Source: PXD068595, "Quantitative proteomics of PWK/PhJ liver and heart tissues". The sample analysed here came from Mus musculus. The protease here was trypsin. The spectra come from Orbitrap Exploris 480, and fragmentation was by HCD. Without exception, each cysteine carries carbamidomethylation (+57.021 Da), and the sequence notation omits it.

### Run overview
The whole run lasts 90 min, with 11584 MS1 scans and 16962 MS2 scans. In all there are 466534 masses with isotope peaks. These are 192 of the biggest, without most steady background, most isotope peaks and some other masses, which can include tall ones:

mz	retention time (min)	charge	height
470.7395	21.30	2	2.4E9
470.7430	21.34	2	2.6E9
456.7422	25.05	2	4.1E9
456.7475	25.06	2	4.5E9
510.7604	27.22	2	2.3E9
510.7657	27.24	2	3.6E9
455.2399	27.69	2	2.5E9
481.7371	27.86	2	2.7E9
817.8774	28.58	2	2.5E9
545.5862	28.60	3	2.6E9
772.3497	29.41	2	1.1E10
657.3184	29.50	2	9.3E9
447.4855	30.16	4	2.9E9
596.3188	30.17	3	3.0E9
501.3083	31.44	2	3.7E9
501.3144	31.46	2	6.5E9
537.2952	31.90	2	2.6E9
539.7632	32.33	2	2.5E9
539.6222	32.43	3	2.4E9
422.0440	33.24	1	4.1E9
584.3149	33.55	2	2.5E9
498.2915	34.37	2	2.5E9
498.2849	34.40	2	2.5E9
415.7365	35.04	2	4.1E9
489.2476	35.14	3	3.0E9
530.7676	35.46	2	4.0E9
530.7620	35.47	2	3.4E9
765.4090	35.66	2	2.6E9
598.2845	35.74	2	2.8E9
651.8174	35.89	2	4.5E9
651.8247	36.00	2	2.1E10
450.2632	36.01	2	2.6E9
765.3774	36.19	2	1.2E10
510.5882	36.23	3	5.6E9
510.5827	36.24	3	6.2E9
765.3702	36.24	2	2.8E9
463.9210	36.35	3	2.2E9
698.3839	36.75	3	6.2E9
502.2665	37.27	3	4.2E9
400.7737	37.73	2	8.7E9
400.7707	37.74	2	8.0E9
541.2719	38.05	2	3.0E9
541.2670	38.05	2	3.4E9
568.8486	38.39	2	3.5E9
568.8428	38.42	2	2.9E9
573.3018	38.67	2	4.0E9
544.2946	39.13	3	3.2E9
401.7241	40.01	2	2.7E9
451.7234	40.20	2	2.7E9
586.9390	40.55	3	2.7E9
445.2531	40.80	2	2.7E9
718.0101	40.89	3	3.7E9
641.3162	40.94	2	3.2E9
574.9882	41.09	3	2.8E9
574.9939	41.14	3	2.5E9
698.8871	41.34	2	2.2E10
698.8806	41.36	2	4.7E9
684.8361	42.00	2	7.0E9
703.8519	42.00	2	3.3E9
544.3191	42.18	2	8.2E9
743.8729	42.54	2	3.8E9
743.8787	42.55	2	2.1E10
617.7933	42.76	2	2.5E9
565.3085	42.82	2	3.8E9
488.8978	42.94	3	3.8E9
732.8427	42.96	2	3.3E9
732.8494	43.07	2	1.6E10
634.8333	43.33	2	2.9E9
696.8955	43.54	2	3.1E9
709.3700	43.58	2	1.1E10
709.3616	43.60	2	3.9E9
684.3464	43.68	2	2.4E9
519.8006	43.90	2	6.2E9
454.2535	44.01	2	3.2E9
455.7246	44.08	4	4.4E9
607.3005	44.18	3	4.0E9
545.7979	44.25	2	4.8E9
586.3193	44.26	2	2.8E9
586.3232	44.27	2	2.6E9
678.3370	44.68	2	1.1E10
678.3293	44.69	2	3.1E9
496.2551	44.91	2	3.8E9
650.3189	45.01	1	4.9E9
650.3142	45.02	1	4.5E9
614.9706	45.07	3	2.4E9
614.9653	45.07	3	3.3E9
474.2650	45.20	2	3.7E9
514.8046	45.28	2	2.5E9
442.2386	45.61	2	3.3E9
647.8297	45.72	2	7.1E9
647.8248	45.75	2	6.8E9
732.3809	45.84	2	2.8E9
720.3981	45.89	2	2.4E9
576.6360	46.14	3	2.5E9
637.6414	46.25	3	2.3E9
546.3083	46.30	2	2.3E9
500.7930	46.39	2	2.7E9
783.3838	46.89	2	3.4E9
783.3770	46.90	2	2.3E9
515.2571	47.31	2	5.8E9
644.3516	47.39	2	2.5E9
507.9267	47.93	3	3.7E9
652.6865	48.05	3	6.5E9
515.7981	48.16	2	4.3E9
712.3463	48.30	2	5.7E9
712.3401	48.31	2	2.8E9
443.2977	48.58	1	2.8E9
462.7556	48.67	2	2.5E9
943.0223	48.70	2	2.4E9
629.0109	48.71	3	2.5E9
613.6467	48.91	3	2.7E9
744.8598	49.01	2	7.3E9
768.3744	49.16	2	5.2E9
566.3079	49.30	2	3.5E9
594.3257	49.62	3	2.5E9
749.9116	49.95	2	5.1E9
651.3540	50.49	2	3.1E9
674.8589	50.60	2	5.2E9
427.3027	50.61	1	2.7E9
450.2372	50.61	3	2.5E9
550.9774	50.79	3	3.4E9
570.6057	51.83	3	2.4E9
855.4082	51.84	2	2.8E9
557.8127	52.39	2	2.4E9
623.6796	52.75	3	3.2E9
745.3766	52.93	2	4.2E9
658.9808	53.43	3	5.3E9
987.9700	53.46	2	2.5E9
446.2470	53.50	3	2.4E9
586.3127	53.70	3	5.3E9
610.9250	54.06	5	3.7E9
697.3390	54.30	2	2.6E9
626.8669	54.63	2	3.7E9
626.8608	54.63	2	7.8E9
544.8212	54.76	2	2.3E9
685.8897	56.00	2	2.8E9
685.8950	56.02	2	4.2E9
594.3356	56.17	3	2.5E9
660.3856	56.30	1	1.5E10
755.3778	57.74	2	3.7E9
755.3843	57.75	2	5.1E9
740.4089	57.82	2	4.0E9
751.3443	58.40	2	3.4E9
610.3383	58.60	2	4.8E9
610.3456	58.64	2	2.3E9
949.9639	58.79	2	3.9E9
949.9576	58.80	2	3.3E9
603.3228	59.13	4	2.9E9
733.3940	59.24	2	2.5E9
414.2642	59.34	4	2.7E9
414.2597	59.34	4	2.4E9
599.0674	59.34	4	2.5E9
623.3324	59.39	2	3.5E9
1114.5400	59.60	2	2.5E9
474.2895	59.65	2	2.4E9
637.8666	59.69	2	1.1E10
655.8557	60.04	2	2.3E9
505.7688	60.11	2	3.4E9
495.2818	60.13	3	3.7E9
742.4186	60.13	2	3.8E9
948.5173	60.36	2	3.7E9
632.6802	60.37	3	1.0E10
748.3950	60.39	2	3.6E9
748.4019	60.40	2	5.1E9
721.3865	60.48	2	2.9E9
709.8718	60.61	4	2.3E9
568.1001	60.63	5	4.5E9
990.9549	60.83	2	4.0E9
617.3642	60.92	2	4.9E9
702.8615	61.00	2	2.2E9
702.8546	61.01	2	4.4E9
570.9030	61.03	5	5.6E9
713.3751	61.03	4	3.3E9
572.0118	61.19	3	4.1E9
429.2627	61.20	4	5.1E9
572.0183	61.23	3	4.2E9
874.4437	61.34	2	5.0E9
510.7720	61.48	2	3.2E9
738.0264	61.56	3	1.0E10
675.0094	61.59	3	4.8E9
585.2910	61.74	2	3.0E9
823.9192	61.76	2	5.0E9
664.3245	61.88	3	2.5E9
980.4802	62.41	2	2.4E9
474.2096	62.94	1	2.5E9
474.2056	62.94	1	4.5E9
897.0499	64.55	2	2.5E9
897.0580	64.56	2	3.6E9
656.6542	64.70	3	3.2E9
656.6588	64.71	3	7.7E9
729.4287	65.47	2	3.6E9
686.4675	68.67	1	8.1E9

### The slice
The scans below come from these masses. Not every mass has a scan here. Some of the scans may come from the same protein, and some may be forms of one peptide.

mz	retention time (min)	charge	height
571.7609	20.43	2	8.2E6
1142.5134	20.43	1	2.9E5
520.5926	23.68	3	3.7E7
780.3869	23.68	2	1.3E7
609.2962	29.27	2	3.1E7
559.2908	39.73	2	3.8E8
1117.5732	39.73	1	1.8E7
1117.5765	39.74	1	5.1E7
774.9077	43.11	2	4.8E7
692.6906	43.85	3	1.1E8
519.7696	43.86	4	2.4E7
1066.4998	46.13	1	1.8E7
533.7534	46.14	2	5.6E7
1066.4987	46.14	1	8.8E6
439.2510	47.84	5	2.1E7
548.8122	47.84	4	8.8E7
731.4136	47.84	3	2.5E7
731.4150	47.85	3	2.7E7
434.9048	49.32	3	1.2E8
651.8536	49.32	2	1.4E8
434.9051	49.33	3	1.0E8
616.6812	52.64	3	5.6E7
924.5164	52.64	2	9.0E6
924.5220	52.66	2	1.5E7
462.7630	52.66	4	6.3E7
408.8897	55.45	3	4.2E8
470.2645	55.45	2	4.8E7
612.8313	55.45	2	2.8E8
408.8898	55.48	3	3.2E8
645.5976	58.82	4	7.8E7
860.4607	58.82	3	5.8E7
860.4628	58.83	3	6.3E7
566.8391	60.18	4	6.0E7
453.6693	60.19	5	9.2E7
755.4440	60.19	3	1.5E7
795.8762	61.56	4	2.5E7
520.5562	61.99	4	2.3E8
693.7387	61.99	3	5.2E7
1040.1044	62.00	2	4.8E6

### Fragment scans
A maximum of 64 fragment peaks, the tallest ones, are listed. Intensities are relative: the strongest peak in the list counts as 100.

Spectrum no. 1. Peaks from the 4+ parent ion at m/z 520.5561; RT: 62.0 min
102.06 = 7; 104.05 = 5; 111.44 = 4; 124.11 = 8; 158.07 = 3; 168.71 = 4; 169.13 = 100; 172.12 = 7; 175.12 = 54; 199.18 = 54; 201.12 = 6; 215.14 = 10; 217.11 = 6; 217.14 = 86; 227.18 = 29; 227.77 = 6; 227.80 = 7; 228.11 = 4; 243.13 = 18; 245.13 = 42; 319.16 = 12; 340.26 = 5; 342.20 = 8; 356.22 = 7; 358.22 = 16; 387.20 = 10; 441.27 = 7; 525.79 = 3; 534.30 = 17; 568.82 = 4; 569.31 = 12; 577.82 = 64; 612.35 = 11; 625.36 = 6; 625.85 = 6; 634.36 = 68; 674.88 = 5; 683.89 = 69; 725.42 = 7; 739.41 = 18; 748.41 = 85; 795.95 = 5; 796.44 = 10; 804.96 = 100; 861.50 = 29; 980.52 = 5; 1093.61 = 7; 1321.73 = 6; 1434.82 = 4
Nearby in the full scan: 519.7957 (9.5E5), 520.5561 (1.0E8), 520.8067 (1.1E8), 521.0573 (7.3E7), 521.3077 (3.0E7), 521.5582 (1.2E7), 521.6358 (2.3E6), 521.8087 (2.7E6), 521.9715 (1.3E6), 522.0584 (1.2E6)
Annotated peaks: y1 +R (175.12), y3 +PD (387.20), y5 +PK (612.35), y6 +L (725.42), y7++ +R (441.27), y9++ +GE (534.30), y10++ +S (577.82), y11++ +I (634.36), y12++ +V (683.89), y13++ +E (748.41), y14++ +L (804.96), y15++ +L (861.50), b2 +LM (245.13), b3 +L (358.22), y9-NH3++ (525.79), y10-H2O++ (568.82), y10-NH3++ (569.31), y11-H2O++ (625.36), y11-NH3++ (625.85), y13-H2O++ (739.41), y14-H2O++ (795.95), y14-NH3++ (796.44), a2 (217.14), int LL-CO (199.18), int IS (201.12), int LE-CO (215.14), int LL (227.18), int LE (243.13), int LLL (340.26), int LEV (342.20), int LLE (356.22), imm(E) (102.06), imm(M) (104.05)
Best candidate: LMLLLEVISGERLPKPDR
ID confidence: confident, 99%

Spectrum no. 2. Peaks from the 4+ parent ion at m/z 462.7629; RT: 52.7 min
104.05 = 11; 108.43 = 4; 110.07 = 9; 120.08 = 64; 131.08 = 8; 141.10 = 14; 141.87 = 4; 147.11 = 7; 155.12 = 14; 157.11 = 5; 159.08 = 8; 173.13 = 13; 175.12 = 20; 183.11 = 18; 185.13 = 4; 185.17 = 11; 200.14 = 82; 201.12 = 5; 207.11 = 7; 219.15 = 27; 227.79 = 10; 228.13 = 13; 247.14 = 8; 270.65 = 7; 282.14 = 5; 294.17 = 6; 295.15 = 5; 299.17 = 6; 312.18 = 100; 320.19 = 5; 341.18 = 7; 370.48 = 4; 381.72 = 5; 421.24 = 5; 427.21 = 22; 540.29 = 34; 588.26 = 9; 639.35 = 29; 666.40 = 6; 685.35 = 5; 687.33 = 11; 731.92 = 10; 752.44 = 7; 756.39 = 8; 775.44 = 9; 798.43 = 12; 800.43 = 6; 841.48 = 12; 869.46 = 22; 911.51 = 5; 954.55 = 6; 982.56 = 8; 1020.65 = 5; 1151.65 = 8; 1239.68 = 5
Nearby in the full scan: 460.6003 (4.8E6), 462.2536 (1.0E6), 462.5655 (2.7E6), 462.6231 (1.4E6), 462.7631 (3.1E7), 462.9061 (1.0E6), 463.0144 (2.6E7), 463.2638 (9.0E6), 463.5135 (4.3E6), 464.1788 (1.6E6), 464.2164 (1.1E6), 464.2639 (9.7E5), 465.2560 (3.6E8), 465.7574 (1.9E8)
Annotated peaks: y1 +R (175.12), y2 +H (312.18), y3 +D (427.21), y4 +I (540.29), y4++ (270.65), y5 +V (639.35), y5++ (320.19), y6 +L (752.44), y12++ (666.40), y13++ +M (731.92), y14++ +S (775.44), b2 +NI (228.13), b3 +A (299.17), b8 (869.46), y1-H2O (157.11), y2-NH3 (295.15), b3-NH3 (282.14), a2 (200.14), a8 (841.48), int AS-CO (131.08), int AS (159.08), int IA (185.13), imm(M) (104.05), imm(H) (110.07)
Best candidate: NIASMVRPGGLLVIDHR
ID confidence: confident, 99%

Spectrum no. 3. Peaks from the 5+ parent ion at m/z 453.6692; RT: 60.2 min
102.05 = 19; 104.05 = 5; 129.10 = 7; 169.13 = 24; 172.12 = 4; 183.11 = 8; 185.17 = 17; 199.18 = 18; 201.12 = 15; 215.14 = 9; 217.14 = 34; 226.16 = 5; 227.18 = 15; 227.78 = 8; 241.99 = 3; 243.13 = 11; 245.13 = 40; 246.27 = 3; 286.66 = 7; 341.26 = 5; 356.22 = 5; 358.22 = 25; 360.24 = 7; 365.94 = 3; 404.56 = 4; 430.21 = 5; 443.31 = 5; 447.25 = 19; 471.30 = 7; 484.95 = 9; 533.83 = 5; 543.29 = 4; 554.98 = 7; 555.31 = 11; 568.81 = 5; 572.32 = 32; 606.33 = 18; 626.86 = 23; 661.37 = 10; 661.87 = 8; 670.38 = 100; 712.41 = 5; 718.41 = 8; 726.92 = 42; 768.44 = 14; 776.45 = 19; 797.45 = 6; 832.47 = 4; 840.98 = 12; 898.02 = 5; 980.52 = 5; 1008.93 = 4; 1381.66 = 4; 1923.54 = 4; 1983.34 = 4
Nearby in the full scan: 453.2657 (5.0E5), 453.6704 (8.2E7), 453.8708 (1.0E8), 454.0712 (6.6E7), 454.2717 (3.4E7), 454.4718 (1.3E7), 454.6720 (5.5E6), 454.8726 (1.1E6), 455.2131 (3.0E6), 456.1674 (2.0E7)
Relative to scan 1, this peptide measures about 185.11 Da heavier. Recurring here: that scan's b2 and b3. Moved by the same mass, divided by the ion's charge: that scan's y1 to 360.24 (y3 here), y3 to 572.32 (y5 here), y7++ to 533.83 (y9++ here), y9++ to 626.86 (y11++ here), y10++ to 670.38 (y12++ here).
Annotated peaks: y3 +RGK (360.24), y5 +PD (572.32), y5++ (286.66), y9++ (533.83), y9+++ (356.22), y11++ +GE (626.86), y12++ +S (670.38), y12+++ (447.25), y13++ +I (726.92), y13+++ (484.95), y14++ +V (776.45), y15++ +E (840.98), b2 +LM (245.13), b3 +L (358.22), b4 +L (471.30), y1-H2O (129.10), y12-H2O++ (661.37), y12-NH3++ (661.87), y13-NH3++ (718.41), a2 (217.14), a4 (443.31), int IS-H2O (183.11), int LL-CO (199.18), int IS (201.12), int LE-CO (215.14), int PK (226.16), int LL (227.18), int LE (243.13), imm(E) (102.05), imm(M) (104.05)
Best candidate: LMLLLEVISGERLPKPDRGK
ID confidence: confident, 99%

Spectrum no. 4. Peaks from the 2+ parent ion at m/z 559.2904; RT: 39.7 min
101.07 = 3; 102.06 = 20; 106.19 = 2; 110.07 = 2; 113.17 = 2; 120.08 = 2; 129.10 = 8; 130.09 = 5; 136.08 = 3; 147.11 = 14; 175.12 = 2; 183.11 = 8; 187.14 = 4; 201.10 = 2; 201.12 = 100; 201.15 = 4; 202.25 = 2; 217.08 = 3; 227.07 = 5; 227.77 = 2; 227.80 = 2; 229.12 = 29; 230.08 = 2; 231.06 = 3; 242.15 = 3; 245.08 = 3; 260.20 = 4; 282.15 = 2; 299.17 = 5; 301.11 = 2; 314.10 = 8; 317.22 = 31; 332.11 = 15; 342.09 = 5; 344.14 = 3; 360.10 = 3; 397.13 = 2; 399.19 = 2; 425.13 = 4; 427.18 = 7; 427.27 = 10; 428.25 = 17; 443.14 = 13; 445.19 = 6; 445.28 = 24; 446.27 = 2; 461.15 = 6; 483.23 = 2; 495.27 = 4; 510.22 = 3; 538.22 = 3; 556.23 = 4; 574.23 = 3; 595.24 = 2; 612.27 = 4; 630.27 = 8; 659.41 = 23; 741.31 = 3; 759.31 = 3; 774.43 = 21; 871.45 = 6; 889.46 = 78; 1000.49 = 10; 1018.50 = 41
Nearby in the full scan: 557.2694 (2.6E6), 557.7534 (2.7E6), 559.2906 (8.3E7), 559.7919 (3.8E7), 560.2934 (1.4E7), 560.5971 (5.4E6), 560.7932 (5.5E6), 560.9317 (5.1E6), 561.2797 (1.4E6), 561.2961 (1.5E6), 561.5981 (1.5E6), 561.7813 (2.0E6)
Annotated peaks: y1 +K (147.11), y2 +L (260.20), y3 +G (317.22), y4 +Q (445.28), y6 +TL (659.41), y7 +D (774.43), y8 +D (889.46), y9 +E (1018.50), b2 +VE (229.12), b3 +D (344.14), y1-H2O (129.10), y1-NH3 (130.09), y4-H2O (427.27), y4-NH3 (428.25), y8-H2O (871.45), y9-H2O (1000.49), a2 (201.12), int DT (217.08), int ED-H2O (227.07), int DD (231.06), int LQ (242.15), int ED (245.08), int LQG (299.17), int DDT-H2O (314.10), int DDT (332.11), int EDD-H2O (342.09), int EDD (360.10), int DDTL (445.19), int EDDT (461.15), imm(Q) (101.07), imm(E) (102.06)
Best candidate: VEDDTLQGLK
ID confidence: confident, 99%

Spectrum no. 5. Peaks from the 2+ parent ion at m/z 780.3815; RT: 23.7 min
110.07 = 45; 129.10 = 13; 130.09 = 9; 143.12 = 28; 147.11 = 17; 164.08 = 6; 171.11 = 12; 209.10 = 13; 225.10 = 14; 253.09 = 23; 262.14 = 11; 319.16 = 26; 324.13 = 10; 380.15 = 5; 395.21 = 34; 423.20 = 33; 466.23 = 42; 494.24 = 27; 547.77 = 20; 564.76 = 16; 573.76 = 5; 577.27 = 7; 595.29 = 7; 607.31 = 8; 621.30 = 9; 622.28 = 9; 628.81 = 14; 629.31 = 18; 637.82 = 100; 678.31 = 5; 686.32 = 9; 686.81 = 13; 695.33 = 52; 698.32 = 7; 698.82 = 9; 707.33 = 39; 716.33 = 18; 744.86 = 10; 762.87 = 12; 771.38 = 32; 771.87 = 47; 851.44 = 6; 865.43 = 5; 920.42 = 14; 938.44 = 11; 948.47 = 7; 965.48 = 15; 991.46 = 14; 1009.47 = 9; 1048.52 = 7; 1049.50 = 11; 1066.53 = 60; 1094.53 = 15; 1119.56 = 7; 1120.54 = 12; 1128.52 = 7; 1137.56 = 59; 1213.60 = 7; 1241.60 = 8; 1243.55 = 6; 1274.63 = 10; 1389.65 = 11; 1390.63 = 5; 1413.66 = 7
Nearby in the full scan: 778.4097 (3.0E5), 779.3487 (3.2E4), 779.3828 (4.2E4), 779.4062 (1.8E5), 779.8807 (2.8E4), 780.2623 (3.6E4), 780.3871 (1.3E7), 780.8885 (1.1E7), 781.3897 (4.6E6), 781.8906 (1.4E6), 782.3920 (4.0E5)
Annotated peaks: y1 +K (147.11), y2 +D (262.14), y3 +G (319.16), y4 +F (466.23), y6 +TQ (695.33), y7 +R (851.44), y8 +N (965.48), y9 +T (1066.53), y10 +A (1137.56), y11 +H (1274.63), y11++ (637.82), y12 +D (1389.65), y13++ +V (744.86), b2 +AV (171.11), b4 +DH (423.20), b5 +A (494.24), b6 +T (595.29), b8 +NR (865.43), b10 +TQ (1094.53), b10++ (547.77), b11 +F (1241.60), b11++ (621.30), b13 +GD (1413.66), b13++ (707.33), y1-H2O (129.10), y1-NH3 (130.09), y6-NH3 (678.31), y9-H2O (1048.52), y9-NH3 (1049.50), y10-H2O (1119.56), y10-NH3 (1120.54), y11-H2O++ (628.81), y11-NH3++ (629.31), y12-H2O++ (686.32), y12-NH3++ (686.81), b9-H2O (948.47), b13-H2O++ (698.32), b13-NH3++ (698.82), a2 (143.12), a4 (395.21), precursor-H2O++ (771.38), precursor-NH3++ (771.87), int HA (209.10), int DH-CO (225.10), int DH (253.09), int DHA (324.13), imm(H) (110.07)
Best candidate: AVDHATNRTQFGDK
ID confidence: confident, 99%

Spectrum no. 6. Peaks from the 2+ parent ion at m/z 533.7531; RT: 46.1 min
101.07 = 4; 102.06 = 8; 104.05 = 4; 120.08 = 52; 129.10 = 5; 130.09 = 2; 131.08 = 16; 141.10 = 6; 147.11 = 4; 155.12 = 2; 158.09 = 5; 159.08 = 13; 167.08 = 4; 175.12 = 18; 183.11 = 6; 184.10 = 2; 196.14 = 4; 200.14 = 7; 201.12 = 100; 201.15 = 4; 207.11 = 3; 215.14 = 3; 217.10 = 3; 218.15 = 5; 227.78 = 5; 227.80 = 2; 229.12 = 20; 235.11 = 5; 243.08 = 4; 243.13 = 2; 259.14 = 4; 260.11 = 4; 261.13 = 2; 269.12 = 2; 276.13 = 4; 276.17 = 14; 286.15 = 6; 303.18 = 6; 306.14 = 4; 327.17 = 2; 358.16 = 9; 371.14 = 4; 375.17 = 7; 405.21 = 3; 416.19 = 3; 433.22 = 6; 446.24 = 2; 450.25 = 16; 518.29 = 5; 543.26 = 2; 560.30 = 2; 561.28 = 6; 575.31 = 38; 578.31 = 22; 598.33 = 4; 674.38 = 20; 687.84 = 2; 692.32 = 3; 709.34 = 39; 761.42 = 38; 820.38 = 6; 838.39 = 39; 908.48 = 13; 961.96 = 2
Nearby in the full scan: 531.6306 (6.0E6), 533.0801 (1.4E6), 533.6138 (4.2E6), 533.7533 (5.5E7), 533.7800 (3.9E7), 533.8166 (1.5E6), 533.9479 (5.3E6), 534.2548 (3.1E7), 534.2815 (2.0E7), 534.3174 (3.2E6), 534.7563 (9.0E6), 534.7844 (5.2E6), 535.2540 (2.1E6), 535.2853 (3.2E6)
Annotated peaks: y1 +R (175.12), y2 +Q (303.18), y3 +F (450.25), y4 +Q (578.31), y5 +M (709.34), y6 +E (838.39), b2 +DL (229.12), b3 +E (358.16), y1-NH3 (158.09), y2-NH3 (286.15), y3-NH3 (433.22), y4-H2O (560.30), y4-NH3 (561.28), y5-NH3 (692.32), y6-H2O (820.38), a2 (201.12), int LE-CO (215.14), int LE (243.13), int MQ (260.11), int QF (276.13), imm(Q) (101.07), imm(E) (102.06), imm(M) (104.05), imm(F) (120.08)
Best candidate: DLEMQFQR
ID confidence: confident, 99%

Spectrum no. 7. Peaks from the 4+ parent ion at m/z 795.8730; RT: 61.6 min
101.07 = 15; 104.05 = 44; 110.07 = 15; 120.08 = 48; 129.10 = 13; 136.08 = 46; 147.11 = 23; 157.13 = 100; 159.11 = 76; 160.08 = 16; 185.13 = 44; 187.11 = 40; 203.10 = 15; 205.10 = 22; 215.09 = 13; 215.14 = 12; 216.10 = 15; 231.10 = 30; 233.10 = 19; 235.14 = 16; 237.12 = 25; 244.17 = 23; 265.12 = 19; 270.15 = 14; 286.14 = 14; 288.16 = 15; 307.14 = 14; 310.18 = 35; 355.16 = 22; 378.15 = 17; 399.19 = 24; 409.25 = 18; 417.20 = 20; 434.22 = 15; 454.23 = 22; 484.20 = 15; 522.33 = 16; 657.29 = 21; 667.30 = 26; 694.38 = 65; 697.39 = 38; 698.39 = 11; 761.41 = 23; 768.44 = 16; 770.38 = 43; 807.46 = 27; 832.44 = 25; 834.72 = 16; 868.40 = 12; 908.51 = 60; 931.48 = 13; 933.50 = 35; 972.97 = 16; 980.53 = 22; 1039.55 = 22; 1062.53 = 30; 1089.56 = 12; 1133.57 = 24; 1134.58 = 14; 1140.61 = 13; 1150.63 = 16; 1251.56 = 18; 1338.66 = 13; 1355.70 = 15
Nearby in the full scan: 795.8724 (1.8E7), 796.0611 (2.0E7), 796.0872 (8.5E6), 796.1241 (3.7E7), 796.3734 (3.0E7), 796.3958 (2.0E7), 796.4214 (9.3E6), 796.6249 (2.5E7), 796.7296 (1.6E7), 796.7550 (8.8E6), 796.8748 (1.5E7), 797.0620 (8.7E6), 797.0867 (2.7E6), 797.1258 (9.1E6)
Annotated peaks: y1 +K (147.11), y2 +C (307.14), y6 (761.41), y7 +A (832.44), y8 +T (933.50), y9 +E (1062.53), y10 +A (1133.57), y18++ (972.97), y22++ (1251.56), y22+++ (834.72), b2 +AI (185.13), y1-H2O (129.10), a2 (157.13), imm(Q) (101.07), imm(M) (104.05), imm(H) (110.07), imm(F) (120.08), imm(Y) (136.08)
Best candidate: AIMTYVSCFYHAFAGAEQAETAANRICK
ID confidence: probable, 90%

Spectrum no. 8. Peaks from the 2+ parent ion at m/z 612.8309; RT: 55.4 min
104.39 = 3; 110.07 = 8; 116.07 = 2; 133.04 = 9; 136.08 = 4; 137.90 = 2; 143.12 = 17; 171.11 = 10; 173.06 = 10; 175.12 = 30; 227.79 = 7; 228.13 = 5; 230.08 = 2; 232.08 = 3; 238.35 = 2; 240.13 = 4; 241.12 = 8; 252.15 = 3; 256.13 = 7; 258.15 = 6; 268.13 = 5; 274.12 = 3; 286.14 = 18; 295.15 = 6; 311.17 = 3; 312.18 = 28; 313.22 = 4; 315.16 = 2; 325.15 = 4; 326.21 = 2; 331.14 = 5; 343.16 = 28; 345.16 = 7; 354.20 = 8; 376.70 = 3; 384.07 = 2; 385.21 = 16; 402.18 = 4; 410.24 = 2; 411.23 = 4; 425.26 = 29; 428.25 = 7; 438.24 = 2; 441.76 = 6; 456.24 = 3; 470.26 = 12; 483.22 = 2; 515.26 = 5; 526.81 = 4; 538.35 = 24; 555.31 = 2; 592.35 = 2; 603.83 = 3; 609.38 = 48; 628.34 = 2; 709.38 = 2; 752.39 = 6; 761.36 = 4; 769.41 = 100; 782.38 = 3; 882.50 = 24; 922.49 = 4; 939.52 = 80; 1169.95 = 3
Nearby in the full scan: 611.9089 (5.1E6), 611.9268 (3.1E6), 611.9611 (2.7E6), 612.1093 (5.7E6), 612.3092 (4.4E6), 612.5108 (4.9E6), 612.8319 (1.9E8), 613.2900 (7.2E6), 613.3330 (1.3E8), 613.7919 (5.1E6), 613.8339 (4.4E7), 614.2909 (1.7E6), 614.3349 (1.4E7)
Annotated peaks: y1 +R (175.12), y2 +H (312.18), y3 +I (425.26), y4 +L (538.35), y5 +A (609.38), y6 +C (769.41), y6++ (385.21), y7 +L (882.50), y7++ (441.76), y8 +G (939.52), y8++ (470.26), y9++ +L (526.81), y10++ +G (555.31), b2 +DG (173.06), b3 +L (286.14), b4 +G (343.16), b5 +L (456.24), y2-NH3 (295.15), y5-NH3 (592.35), y6-NH3 (752.39), y6-NH3++ (376.70), y8-NH3 (922.49), b3-H2O (268.13), b4-H2O (325.15), b5-H2O (438.24), b8-H2O (782.38), a3 (258.15), a4 (315.16), a5 (428.25), precursor-H2O++ (603.83), int GL-CO (143.12), int GL (171.11), int GLG (228.13), int CA (232.08), int LC (274.12), int GLC (331.14), int LCA (345.16), int GLCA (402.18), imm(H) (110.07), imm(C(cam)) (133.04)
Best candidate: DGLGLCALIHR
ID confidence: confident, 99%

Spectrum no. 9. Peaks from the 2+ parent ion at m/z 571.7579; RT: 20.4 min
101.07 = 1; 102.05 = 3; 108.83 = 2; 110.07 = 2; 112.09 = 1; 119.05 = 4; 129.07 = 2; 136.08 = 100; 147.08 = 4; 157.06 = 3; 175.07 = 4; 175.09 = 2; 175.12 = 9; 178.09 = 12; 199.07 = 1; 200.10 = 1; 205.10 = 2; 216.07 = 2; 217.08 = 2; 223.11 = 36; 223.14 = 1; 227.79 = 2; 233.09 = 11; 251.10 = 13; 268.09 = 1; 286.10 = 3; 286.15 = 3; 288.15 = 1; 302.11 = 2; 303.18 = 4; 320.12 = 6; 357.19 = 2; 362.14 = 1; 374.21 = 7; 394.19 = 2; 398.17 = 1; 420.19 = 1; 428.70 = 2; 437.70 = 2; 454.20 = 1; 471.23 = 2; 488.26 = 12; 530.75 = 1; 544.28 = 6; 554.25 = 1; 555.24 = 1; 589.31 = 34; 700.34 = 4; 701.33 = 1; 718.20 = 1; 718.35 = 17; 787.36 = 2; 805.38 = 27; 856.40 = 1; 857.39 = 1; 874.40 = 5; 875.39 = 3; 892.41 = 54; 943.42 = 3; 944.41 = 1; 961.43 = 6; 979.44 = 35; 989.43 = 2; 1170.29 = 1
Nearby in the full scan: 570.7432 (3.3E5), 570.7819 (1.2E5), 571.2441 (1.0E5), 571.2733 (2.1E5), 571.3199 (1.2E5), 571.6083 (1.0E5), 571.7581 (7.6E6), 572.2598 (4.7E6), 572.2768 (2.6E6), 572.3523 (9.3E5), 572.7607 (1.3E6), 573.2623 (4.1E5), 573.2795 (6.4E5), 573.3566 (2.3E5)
Annotated peaks: y1 +R (175.12), y2 +Q (303.18), y3 +A (374.21), y4 +N (488.26), y5 +T (589.31), y6 +E (718.35), y7 +S (805.38), y8 +S (892.41), y9 +S (979.44), b2 +YS (251.10), y2-NH3 (286.15), y3-NH3 (357.19), y4-NH3 (471.23), y6-H2O (700.34), y7-H2O (787.36), y7-H2O++ (394.19), y8-H2O (874.40), y8-NH3 (875.39), y8-H2O++ (437.70), y9-H2O (961.43), b2-H2O (233.09), b3-H2O (320.12), a2 (223.11), int SS-CO (147.08), int SS-H2O (157.06), int SS (175.07), int SE-H2O (199.07), int AQ (200.10), int SE (217.08), imm(Q) (101.07), imm(E) (102.05), imm(R-NH3) (112.09), imm(Y) (136.08)
Best candidate: YSSSETNAQR
ID confidence: confident, 99%

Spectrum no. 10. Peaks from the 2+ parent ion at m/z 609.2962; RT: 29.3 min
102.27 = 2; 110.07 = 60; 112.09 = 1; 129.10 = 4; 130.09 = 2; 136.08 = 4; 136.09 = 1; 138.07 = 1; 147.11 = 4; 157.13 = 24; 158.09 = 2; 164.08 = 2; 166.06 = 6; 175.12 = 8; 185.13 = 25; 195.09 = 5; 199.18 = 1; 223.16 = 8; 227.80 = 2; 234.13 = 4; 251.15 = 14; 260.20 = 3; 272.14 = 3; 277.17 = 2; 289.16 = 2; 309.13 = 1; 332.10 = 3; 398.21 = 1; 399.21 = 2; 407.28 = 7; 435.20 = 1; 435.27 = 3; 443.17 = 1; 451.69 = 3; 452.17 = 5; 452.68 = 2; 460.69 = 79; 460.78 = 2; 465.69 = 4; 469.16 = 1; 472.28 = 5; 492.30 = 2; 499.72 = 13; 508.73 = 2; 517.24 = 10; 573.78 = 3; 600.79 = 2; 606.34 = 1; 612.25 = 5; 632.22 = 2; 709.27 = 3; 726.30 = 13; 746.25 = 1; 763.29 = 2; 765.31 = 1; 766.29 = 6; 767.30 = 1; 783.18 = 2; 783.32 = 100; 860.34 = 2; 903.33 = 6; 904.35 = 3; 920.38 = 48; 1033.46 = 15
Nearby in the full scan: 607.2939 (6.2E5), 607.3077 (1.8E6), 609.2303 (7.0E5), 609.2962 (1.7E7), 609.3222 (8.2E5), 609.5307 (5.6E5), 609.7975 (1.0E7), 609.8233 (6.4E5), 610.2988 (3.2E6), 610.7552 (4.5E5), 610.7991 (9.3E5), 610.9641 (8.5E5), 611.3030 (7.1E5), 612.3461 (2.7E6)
Annotated peaks: y1 +R (175.12), y2 +N (289.16), y4 +CY (612.25), y5 +N (726.30), y6 +G (783.32), y7 +H (920.38), y7++ (460.69), y8 +L (1033.46), y8++ (517.24), y9++ +L (573.78), b2 +AL (185.13), b4 +LH (435.27), b5 +G (492.30), b6 +N (606.34), y1-NH3 (158.09), y2-NH3 (272.14), y3-NH3 (435.20), y5-NH3 (709.27), y6-NH3 (766.29), y8-NH3++ (508.73), a2 (157.13), a4 (407.28), precursor-NH3++ (600.79), int HG (195.09), int LH-CO (223.16), int LH (251.15), int HGN (309.13), int GNC (332.10), int HGNC (469.16), imm(H) (110.07), imm(R-NH3) (112.09), imm(Y) (136.08)
Best candidate: ALLHGNCYNR
ID confidence: confident, 99%

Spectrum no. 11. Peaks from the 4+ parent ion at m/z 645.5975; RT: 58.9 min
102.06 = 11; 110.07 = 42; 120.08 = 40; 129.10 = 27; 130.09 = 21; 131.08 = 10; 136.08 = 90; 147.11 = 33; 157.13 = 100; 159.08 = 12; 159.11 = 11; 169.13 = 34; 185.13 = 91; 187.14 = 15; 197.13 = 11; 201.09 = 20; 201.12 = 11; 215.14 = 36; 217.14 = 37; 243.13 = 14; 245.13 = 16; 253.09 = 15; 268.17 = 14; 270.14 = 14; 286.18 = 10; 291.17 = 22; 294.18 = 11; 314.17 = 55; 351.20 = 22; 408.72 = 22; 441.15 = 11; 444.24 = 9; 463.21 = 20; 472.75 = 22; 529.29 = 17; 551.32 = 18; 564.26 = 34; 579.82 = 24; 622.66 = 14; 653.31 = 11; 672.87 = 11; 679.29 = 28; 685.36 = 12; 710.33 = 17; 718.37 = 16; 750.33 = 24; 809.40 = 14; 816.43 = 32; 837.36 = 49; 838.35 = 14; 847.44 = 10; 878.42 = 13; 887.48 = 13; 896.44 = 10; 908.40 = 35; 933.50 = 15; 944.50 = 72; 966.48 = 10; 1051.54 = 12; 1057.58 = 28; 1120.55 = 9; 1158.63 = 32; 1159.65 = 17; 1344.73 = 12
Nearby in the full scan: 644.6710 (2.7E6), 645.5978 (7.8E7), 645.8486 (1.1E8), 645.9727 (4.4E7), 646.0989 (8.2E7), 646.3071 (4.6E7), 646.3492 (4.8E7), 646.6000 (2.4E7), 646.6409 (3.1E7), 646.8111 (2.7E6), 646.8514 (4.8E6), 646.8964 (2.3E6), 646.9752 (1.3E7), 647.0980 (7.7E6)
Annotated peaks: y1 +K (147.11), y2 +F (294.18), y3 +G (351.20), y5 +SI (551.32), y7 +HQ (816.43), y7++ (408.72), y8 +A (887.48), y8++ (444.24), y9 +G (944.50), y9++ (472.75), y10 +L (1057.58), y10++ (529.29), y11 +T (1158.63), y11++ (579.82), y13 +SV (1344.73), y13++ (672.87), y18++ (933.50), y18+++ (622.66), y20+++ +GM (685.36), y21+++ +V (718.37), b2 +LA (185.13), b3 +E (314.17), b9 (966.48), y1-H2O (129.10), y1-NH3 (130.09), a2 (157.13), a3 (286.18), int TL-CO (187.14), int TL-H2O (197.13), int AE (201.09), int VT (201.12), int TL (215.14), int EI (243.13), int HD (253.09), int GMHD (441.15), imm(E) (102.06), imm(H) (110.07), imm(F) (120.08)
Best candidate: LAEIVGMHDLGVSVTLGAHQSIGFK
ID confidence: confident, 99%
Likely co-fragmented peptide: LMATLFSTYASADTGDSGK (3+), giving b2 (245.13), y3 (291.17), y6 (564.26), y7 (679.29), y8 (750.33), y9 (837.36), y10 (908.40)

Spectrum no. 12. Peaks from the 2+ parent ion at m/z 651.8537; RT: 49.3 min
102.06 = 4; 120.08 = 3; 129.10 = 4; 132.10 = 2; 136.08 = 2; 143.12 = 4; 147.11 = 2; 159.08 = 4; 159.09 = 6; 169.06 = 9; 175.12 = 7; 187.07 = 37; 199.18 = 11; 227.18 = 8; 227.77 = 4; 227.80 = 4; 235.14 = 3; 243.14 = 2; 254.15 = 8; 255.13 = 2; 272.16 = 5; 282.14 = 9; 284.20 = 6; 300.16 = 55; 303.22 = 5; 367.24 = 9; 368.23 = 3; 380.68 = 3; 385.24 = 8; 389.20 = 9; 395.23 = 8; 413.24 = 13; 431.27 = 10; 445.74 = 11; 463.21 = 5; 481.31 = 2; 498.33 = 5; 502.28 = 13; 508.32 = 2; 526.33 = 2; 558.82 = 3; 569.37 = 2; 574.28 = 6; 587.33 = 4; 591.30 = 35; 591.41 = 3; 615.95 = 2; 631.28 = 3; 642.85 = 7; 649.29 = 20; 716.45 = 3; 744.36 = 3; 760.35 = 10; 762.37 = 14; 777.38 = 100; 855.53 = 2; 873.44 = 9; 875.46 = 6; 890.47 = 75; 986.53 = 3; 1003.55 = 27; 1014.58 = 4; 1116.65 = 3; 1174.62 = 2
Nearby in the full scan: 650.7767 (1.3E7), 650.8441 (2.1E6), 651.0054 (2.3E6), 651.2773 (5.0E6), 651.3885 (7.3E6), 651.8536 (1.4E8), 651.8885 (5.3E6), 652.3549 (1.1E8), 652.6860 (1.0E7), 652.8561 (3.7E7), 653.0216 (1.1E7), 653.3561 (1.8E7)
Annotated peaks: y1 +K (147.11), y2 +R (303.22), y3 +Q (431.27), y4 +C (591.30), y5 +W (777.38), y5++ (389.20), y6 +L (890.47), y6++ (445.74), y7 +L (1003.55), y7++ (502.28), y8 +L (1116.65), y8++ (558.82), y9++ +G (587.33), b2 +EG (187.07), b3 +L (300.16), b4 +L (413.24), b5 +L (526.33), y1-H2O (129.10), y4-NH3 (574.28), y5-NH3 (760.35), y5-NH3++ (380.68), y6-NH3 (873.44), y7-NH3 (986.53), b2-H2O (169.06), b3-H2O (282.14), b4-H2O (395.23), b5-H2O (508.32), a1 (102.06), a2 (159.08), a3 (272.16), a4 (385.24), a5 (498.33), precursor-H2O++ (642.85), int LL-CO (199.18), int LL (227.18), int GLL (284.20), int WCQR (631.28), imm(W) (159.09)
Best candidate: EGLLLWCQRK
ID confidence: confident, 99%

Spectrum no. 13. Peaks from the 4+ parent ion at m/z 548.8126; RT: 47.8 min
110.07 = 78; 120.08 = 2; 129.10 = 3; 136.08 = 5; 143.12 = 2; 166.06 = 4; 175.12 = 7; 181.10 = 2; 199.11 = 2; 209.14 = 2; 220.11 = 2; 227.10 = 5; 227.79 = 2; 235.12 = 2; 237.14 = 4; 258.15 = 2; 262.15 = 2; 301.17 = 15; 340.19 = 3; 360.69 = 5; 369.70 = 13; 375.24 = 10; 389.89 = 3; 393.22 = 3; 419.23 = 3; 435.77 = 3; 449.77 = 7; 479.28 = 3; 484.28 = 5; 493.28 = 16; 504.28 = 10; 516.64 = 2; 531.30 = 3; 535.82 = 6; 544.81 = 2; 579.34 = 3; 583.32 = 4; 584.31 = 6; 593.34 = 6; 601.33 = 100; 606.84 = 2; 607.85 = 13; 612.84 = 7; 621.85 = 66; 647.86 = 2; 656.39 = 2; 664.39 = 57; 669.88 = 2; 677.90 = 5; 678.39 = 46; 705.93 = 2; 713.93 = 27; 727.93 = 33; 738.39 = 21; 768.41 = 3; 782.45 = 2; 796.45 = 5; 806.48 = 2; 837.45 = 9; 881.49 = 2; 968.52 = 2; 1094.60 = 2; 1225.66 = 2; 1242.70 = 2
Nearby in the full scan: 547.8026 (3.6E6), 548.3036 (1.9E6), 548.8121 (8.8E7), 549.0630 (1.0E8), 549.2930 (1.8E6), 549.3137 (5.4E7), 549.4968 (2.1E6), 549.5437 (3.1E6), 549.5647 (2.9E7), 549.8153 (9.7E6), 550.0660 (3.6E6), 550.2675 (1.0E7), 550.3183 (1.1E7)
Annotated peaks: y1 +R (175.12), y2 +S (262.15), y3 +L (375.24), y4 +E (504.28), y5 +P (601.33), y5++ (301.17), y6 +H (738.39), y6++ (369.70), y7 +V (837.45), y7++ (419.23), y10 +SGI (1094.60), y12++ +SL (647.86), b8++ (393.22), b9++ +L (449.77), b10++ +S (493.28), b12++ +LS (593.34), b13 +G (1242.70), b13++ (621.85), b14++ +I (678.39), b15++ +V (727.93), b16+++ +H (531.30), y5-H2O (583.32), y6-H2O++ (360.69), b8-NH3 (768.41), b9-NH3 (881.49), b10-NH3 (968.52), b10-H2O++ (484.28), b13-NH3 (1225.66), b13-H2O++ (612.84), b14-NH3++ (669.88), int PE-CO (199.11), int VH-CO (209.14), int PE (227.10), int HP (235.12), int VH (237.14), int IGS (258.15), int PEL (340.19), imm(H) (110.07)
Best candidate: RRTGIGSGLSLSGIVHPELSR
ID confidence: confident, 99%

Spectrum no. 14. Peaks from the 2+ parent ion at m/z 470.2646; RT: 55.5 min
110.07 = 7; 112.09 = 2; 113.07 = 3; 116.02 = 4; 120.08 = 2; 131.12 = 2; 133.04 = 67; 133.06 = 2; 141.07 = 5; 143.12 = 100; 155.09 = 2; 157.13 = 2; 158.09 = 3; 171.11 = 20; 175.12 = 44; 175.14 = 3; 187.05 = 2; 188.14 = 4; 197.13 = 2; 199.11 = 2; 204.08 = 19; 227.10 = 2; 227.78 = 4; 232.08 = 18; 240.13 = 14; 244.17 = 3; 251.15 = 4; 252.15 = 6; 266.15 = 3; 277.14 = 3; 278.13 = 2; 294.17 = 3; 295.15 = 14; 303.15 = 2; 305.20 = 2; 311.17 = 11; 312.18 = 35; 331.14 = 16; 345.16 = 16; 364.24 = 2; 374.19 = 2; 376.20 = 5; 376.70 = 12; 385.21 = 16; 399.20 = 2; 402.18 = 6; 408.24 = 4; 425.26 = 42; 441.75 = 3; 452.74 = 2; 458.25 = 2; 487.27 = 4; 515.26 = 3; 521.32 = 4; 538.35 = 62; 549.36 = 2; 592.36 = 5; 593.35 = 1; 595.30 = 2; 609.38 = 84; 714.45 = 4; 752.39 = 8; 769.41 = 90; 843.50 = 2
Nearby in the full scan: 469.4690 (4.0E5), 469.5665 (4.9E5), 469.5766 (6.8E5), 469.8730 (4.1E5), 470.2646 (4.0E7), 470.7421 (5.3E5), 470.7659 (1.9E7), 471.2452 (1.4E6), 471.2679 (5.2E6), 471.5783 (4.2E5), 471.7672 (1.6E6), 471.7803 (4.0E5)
Compared with scan 8, this peptide measures about 285.13 Da lighter. The two peak together, so the shorter may have broken off the longer in the ion source. Recurring here: that scan's y1, y2, y3, y4, y5, y6, y6++ and y7++. Moved by the same mass: scan 8's b5 to 171.11 (b2 here).
Annotated peaks: y1 +R (175.12), y2 +H (312.18), y3 +I (425.26), y4 +L (538.35), y5 +A (609.38), y5++ (305.20), y6 +C (769.41), y6++ (385.21), y7++ +L (441.75), b2 +GL (171.11), b3 +C (331.14), b4 +A (402.18), b5 +L (515.26), y1-NH3 (158.09), y2-H2O (294.17), y2-NH3 (295.15), y3-NH3 (408.24), y4-NH3 (521.32), y5-NH3 (592.36), y6-NH3 (752.39), y6-NH3++ (376.70), a2 (143.12), a3 (303.15), a5 (487.27), int CA-CO (204.08), int CA (232.08), int IH (251.15), int LCA (345.16), int LCAL (458.25), imm(H) (110.07), imm(R-NH3) (112.09), imm(C(cam)) (133.04)
Best candidate: GLCALIHR
ID confidence: confident, 99%

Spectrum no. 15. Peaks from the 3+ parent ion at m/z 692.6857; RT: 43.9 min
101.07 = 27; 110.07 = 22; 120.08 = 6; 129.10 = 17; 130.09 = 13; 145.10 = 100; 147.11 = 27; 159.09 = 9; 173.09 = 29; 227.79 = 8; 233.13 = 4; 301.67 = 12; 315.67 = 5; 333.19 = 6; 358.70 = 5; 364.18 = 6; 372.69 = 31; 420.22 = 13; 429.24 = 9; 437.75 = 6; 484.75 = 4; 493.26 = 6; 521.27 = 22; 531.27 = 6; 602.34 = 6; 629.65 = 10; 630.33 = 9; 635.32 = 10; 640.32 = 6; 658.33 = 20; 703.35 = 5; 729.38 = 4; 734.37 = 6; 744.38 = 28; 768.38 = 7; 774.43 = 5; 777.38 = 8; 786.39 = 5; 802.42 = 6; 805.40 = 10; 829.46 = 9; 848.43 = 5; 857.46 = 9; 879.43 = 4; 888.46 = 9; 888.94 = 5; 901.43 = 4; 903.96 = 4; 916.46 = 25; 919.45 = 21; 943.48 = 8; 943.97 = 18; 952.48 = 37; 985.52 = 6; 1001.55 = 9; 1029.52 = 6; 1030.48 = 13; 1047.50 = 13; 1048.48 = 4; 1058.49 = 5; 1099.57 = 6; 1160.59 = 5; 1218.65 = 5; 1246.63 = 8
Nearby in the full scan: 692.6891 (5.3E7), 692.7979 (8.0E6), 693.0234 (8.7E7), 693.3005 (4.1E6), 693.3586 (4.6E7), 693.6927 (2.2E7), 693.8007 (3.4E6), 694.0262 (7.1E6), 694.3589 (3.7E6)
Annotated peaks: y1 +K (147.11), y2 +W (333.19), y3 +S (420.22), y4 +T (521.27), y5 +H (658.33), y6 +F (805.40), y7 +N (919.45), y8 +Q (1047.50), y9 +I (1160.59), y12++ +NVN (744.38), y14++ +YR (903.96), y15++ +P (952.48), y15+++ (635.32), b2 +TA (173.09), b6 (703.35), b7 +V (802.42), b8 +N (916.46), y1-H2O (129.10), y1-NH3 (130.09), y5-H2O (640.32), y7-H2O (901.43), y8-NH3 (1030.48), y15-H2O++ (943.48), y15-NH3++ (943.97), a2 (145.10), a7 (774.43), int PYRN (531.27), imm(Q) (101.07), imm(H) (110.07), imm(F) (120.08), imm(W) (159.09)
Best candidate: TAPYRNVNIQNFHTSWK
ID confidence: confident, 99%

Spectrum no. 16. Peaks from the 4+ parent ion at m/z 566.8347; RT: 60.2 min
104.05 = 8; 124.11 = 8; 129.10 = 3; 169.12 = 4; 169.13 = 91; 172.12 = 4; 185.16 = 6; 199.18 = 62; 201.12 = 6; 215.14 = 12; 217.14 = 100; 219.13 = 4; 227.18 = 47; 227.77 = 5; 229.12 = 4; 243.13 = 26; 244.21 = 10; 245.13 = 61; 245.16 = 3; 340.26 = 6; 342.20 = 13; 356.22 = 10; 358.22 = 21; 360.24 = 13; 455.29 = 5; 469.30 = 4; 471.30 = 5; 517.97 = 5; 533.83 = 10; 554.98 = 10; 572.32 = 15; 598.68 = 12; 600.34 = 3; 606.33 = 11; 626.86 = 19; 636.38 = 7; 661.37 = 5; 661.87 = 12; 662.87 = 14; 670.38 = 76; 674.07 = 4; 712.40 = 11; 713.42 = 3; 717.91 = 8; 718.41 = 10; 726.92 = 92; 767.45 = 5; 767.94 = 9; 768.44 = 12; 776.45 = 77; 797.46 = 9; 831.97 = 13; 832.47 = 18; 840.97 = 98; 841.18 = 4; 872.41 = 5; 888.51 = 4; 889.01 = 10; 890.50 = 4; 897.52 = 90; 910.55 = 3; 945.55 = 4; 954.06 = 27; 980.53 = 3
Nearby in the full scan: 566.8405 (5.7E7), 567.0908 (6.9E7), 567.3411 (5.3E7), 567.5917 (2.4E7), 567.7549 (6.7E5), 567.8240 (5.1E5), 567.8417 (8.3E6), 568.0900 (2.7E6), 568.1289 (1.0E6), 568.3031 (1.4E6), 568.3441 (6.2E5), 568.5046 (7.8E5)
The same neutral mass as scan 3, in a different charge state and at about the same time. The peaks in common include that scan's y5, y9++, y9+++, y11++, y12++, y13++, y14++ and y15++.
Annotated peaks: y3 +RGK (360.24), y5 +PD (572.32), y7 +PK (797.46), y8 +L (910.55), y9++ +R (533.83), y9+++ (356.22), y11++ +GE (626.86), y12++ +S (670.38), y13++ +I (726.92), y14++ +V (776.45), y14+++ (517.97), y15++ +E (840.97), y16++ +L (897.52), y16+++ (598.68), y17++ +L (954.06), y17+++ (636.38), y18+++ +L (674.07), b2 +LM (245.13), b3 +L (358.22), b4 +L (471.30), b6 +LE (713.42), y1-H2O (129.10), y12-H2O++ (661.37), y12-NH3++ (661.87), y13-H2O++ (717.91), y13-NH3++ (718.41), y14-H2O++ (767.45), y14-NH3++ (767.94), y15-H2O++ (831.97), y15-NH3++ (832.47), y16-H2O++ (888.51), y16-NH3++ (889.01), y17-NH3++ (945.55), a2 (217.14), int LL-CO (199.18), int IS (201.12), int LE-CO (215.14), int LL (227.18), int EV (229.12), int LE (243.13), int LLL (340.26), int LEV (342.20), int LLEV (455.29), int LLLE (469.30), imm(M) (104.05), y14-NH3++ iso1 (768.44)
Best candidate: LMLLLEVISGERLPKPDRGK
ID confidence: confident, 99%

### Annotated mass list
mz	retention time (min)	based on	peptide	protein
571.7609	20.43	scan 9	YSSSETNAQR	Cpt1b
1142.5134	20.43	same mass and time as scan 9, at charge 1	YSSSETNAQR	Cpt1b
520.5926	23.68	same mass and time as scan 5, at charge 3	AVDHATNRTQFGDK	Acadvl
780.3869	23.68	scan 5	AVDHATNRTQFGDK	Acadvl
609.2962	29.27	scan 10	ALLHGNCYNR	Cpt1b
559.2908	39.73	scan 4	VEDDTLQGLK	Acadvl
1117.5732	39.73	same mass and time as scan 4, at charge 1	VEDDTLQGLK	Acadvl
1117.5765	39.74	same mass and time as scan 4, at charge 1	VEDDTLQGLK	Acadvl
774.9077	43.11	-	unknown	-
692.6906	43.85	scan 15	TAPYRNVNIQNFHTSWK	Actn2
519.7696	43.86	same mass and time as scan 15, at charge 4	TAPYRNVNIQNFHTSWK	Actn2
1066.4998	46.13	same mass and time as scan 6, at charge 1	DLEMQFQR	Cpt1b
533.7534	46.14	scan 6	DLEMQFQR	Cpt1b
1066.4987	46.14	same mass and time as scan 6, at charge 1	DLEMQFQR	Cpt1b
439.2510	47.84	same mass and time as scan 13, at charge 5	RRTGIGSGLSLSGIVHPELSR	Acadvl
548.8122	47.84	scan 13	RRTGIGSGLSLSGIVHPELSR	Acadvl
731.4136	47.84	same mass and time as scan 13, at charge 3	RRTGIGSGLSLSGIVHPELSR	Acadvl
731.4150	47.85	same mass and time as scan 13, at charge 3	RRTGIGSGLSLSGIVHPELSR	Acadvl
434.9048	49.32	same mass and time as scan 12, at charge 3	EGLLLWCQRK	Actn2 (or a close relative)
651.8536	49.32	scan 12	EGLLLWCQRK	Actn2 (or a close relative)
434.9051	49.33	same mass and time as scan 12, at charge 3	EGLLLWCQRK	Actn2 (or a close relative)
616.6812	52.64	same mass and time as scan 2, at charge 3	NIASMVRPGGLLVIDHR	Gnmt
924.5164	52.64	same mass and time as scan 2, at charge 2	NIASMVRPGGLLVIDHR	Gnmt
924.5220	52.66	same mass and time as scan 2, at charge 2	NIASMVRPGGLLVIDHR	Gnmt
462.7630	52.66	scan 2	NIASMVRPGGLLVIDHR	Gnmt
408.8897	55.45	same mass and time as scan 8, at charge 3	DGLGLCALIHR	Actn2
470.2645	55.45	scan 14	GLCALIHR	Actn2
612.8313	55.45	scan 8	DGLGLCALIHR	Actn2
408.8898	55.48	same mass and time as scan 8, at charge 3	DGLGLCALIHR	Actn2
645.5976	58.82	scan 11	LAEIVGMHDLGVSVTLGAHQSIGFK	Acadvl
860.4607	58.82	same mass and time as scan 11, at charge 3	LAEIVGMHDLGVSVTLGAHQSIGFK	Acadvl
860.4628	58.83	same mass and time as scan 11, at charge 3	LAEIVGMHDLGVSVTLGAHQSIGFK	Acadvl
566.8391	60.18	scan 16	LMLLLEVISGERLPKPDRGK	Actn2
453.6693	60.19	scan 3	LMLLLEVISGERLPKPDRGK	Actn2
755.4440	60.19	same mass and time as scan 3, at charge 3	LMLLLEVISGERLPKPDRGK	Actn2
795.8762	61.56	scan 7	AIMTYVSCFYHAFAGAEQAETAANRICK	Actn2 (or a close relative)
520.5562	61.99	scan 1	LMLLLEVISGERLPKPDR	Actn2
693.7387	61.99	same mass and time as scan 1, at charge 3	LMLLLEVISGERLPKPDR	Actn2
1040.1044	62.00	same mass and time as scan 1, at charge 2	LMLLLEVISGERLPKPDR	Actn2

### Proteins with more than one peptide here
- Scans 1, 3, 7, 8, 12, 14, 15 and 16: 7 peptides of Alpha-actinin-2 (Actn2, Q9JI91). These scans cover residues 72-91, 155-192 and 244-271 of its 894 residues. 2 of the peptides could also come from a close relative.
- Scans 4, 5, 11 and 13: 4 peptides of Very long-chain specific acyl-CoA dehydrogenase, mitochondrial (Acadvl, P50544). These scans cover residues 129-138, 164-188, 360-373 and 512-532 of its 656 residues.
- Scans 6, 9 and 10: 3 peptides of Carnitine O-palmitoyltransferase 1, muscle isoform (Cpt1b, Q924X2). These scans cover residues 359-366, 442-451 and 740-749 of its 772 residues.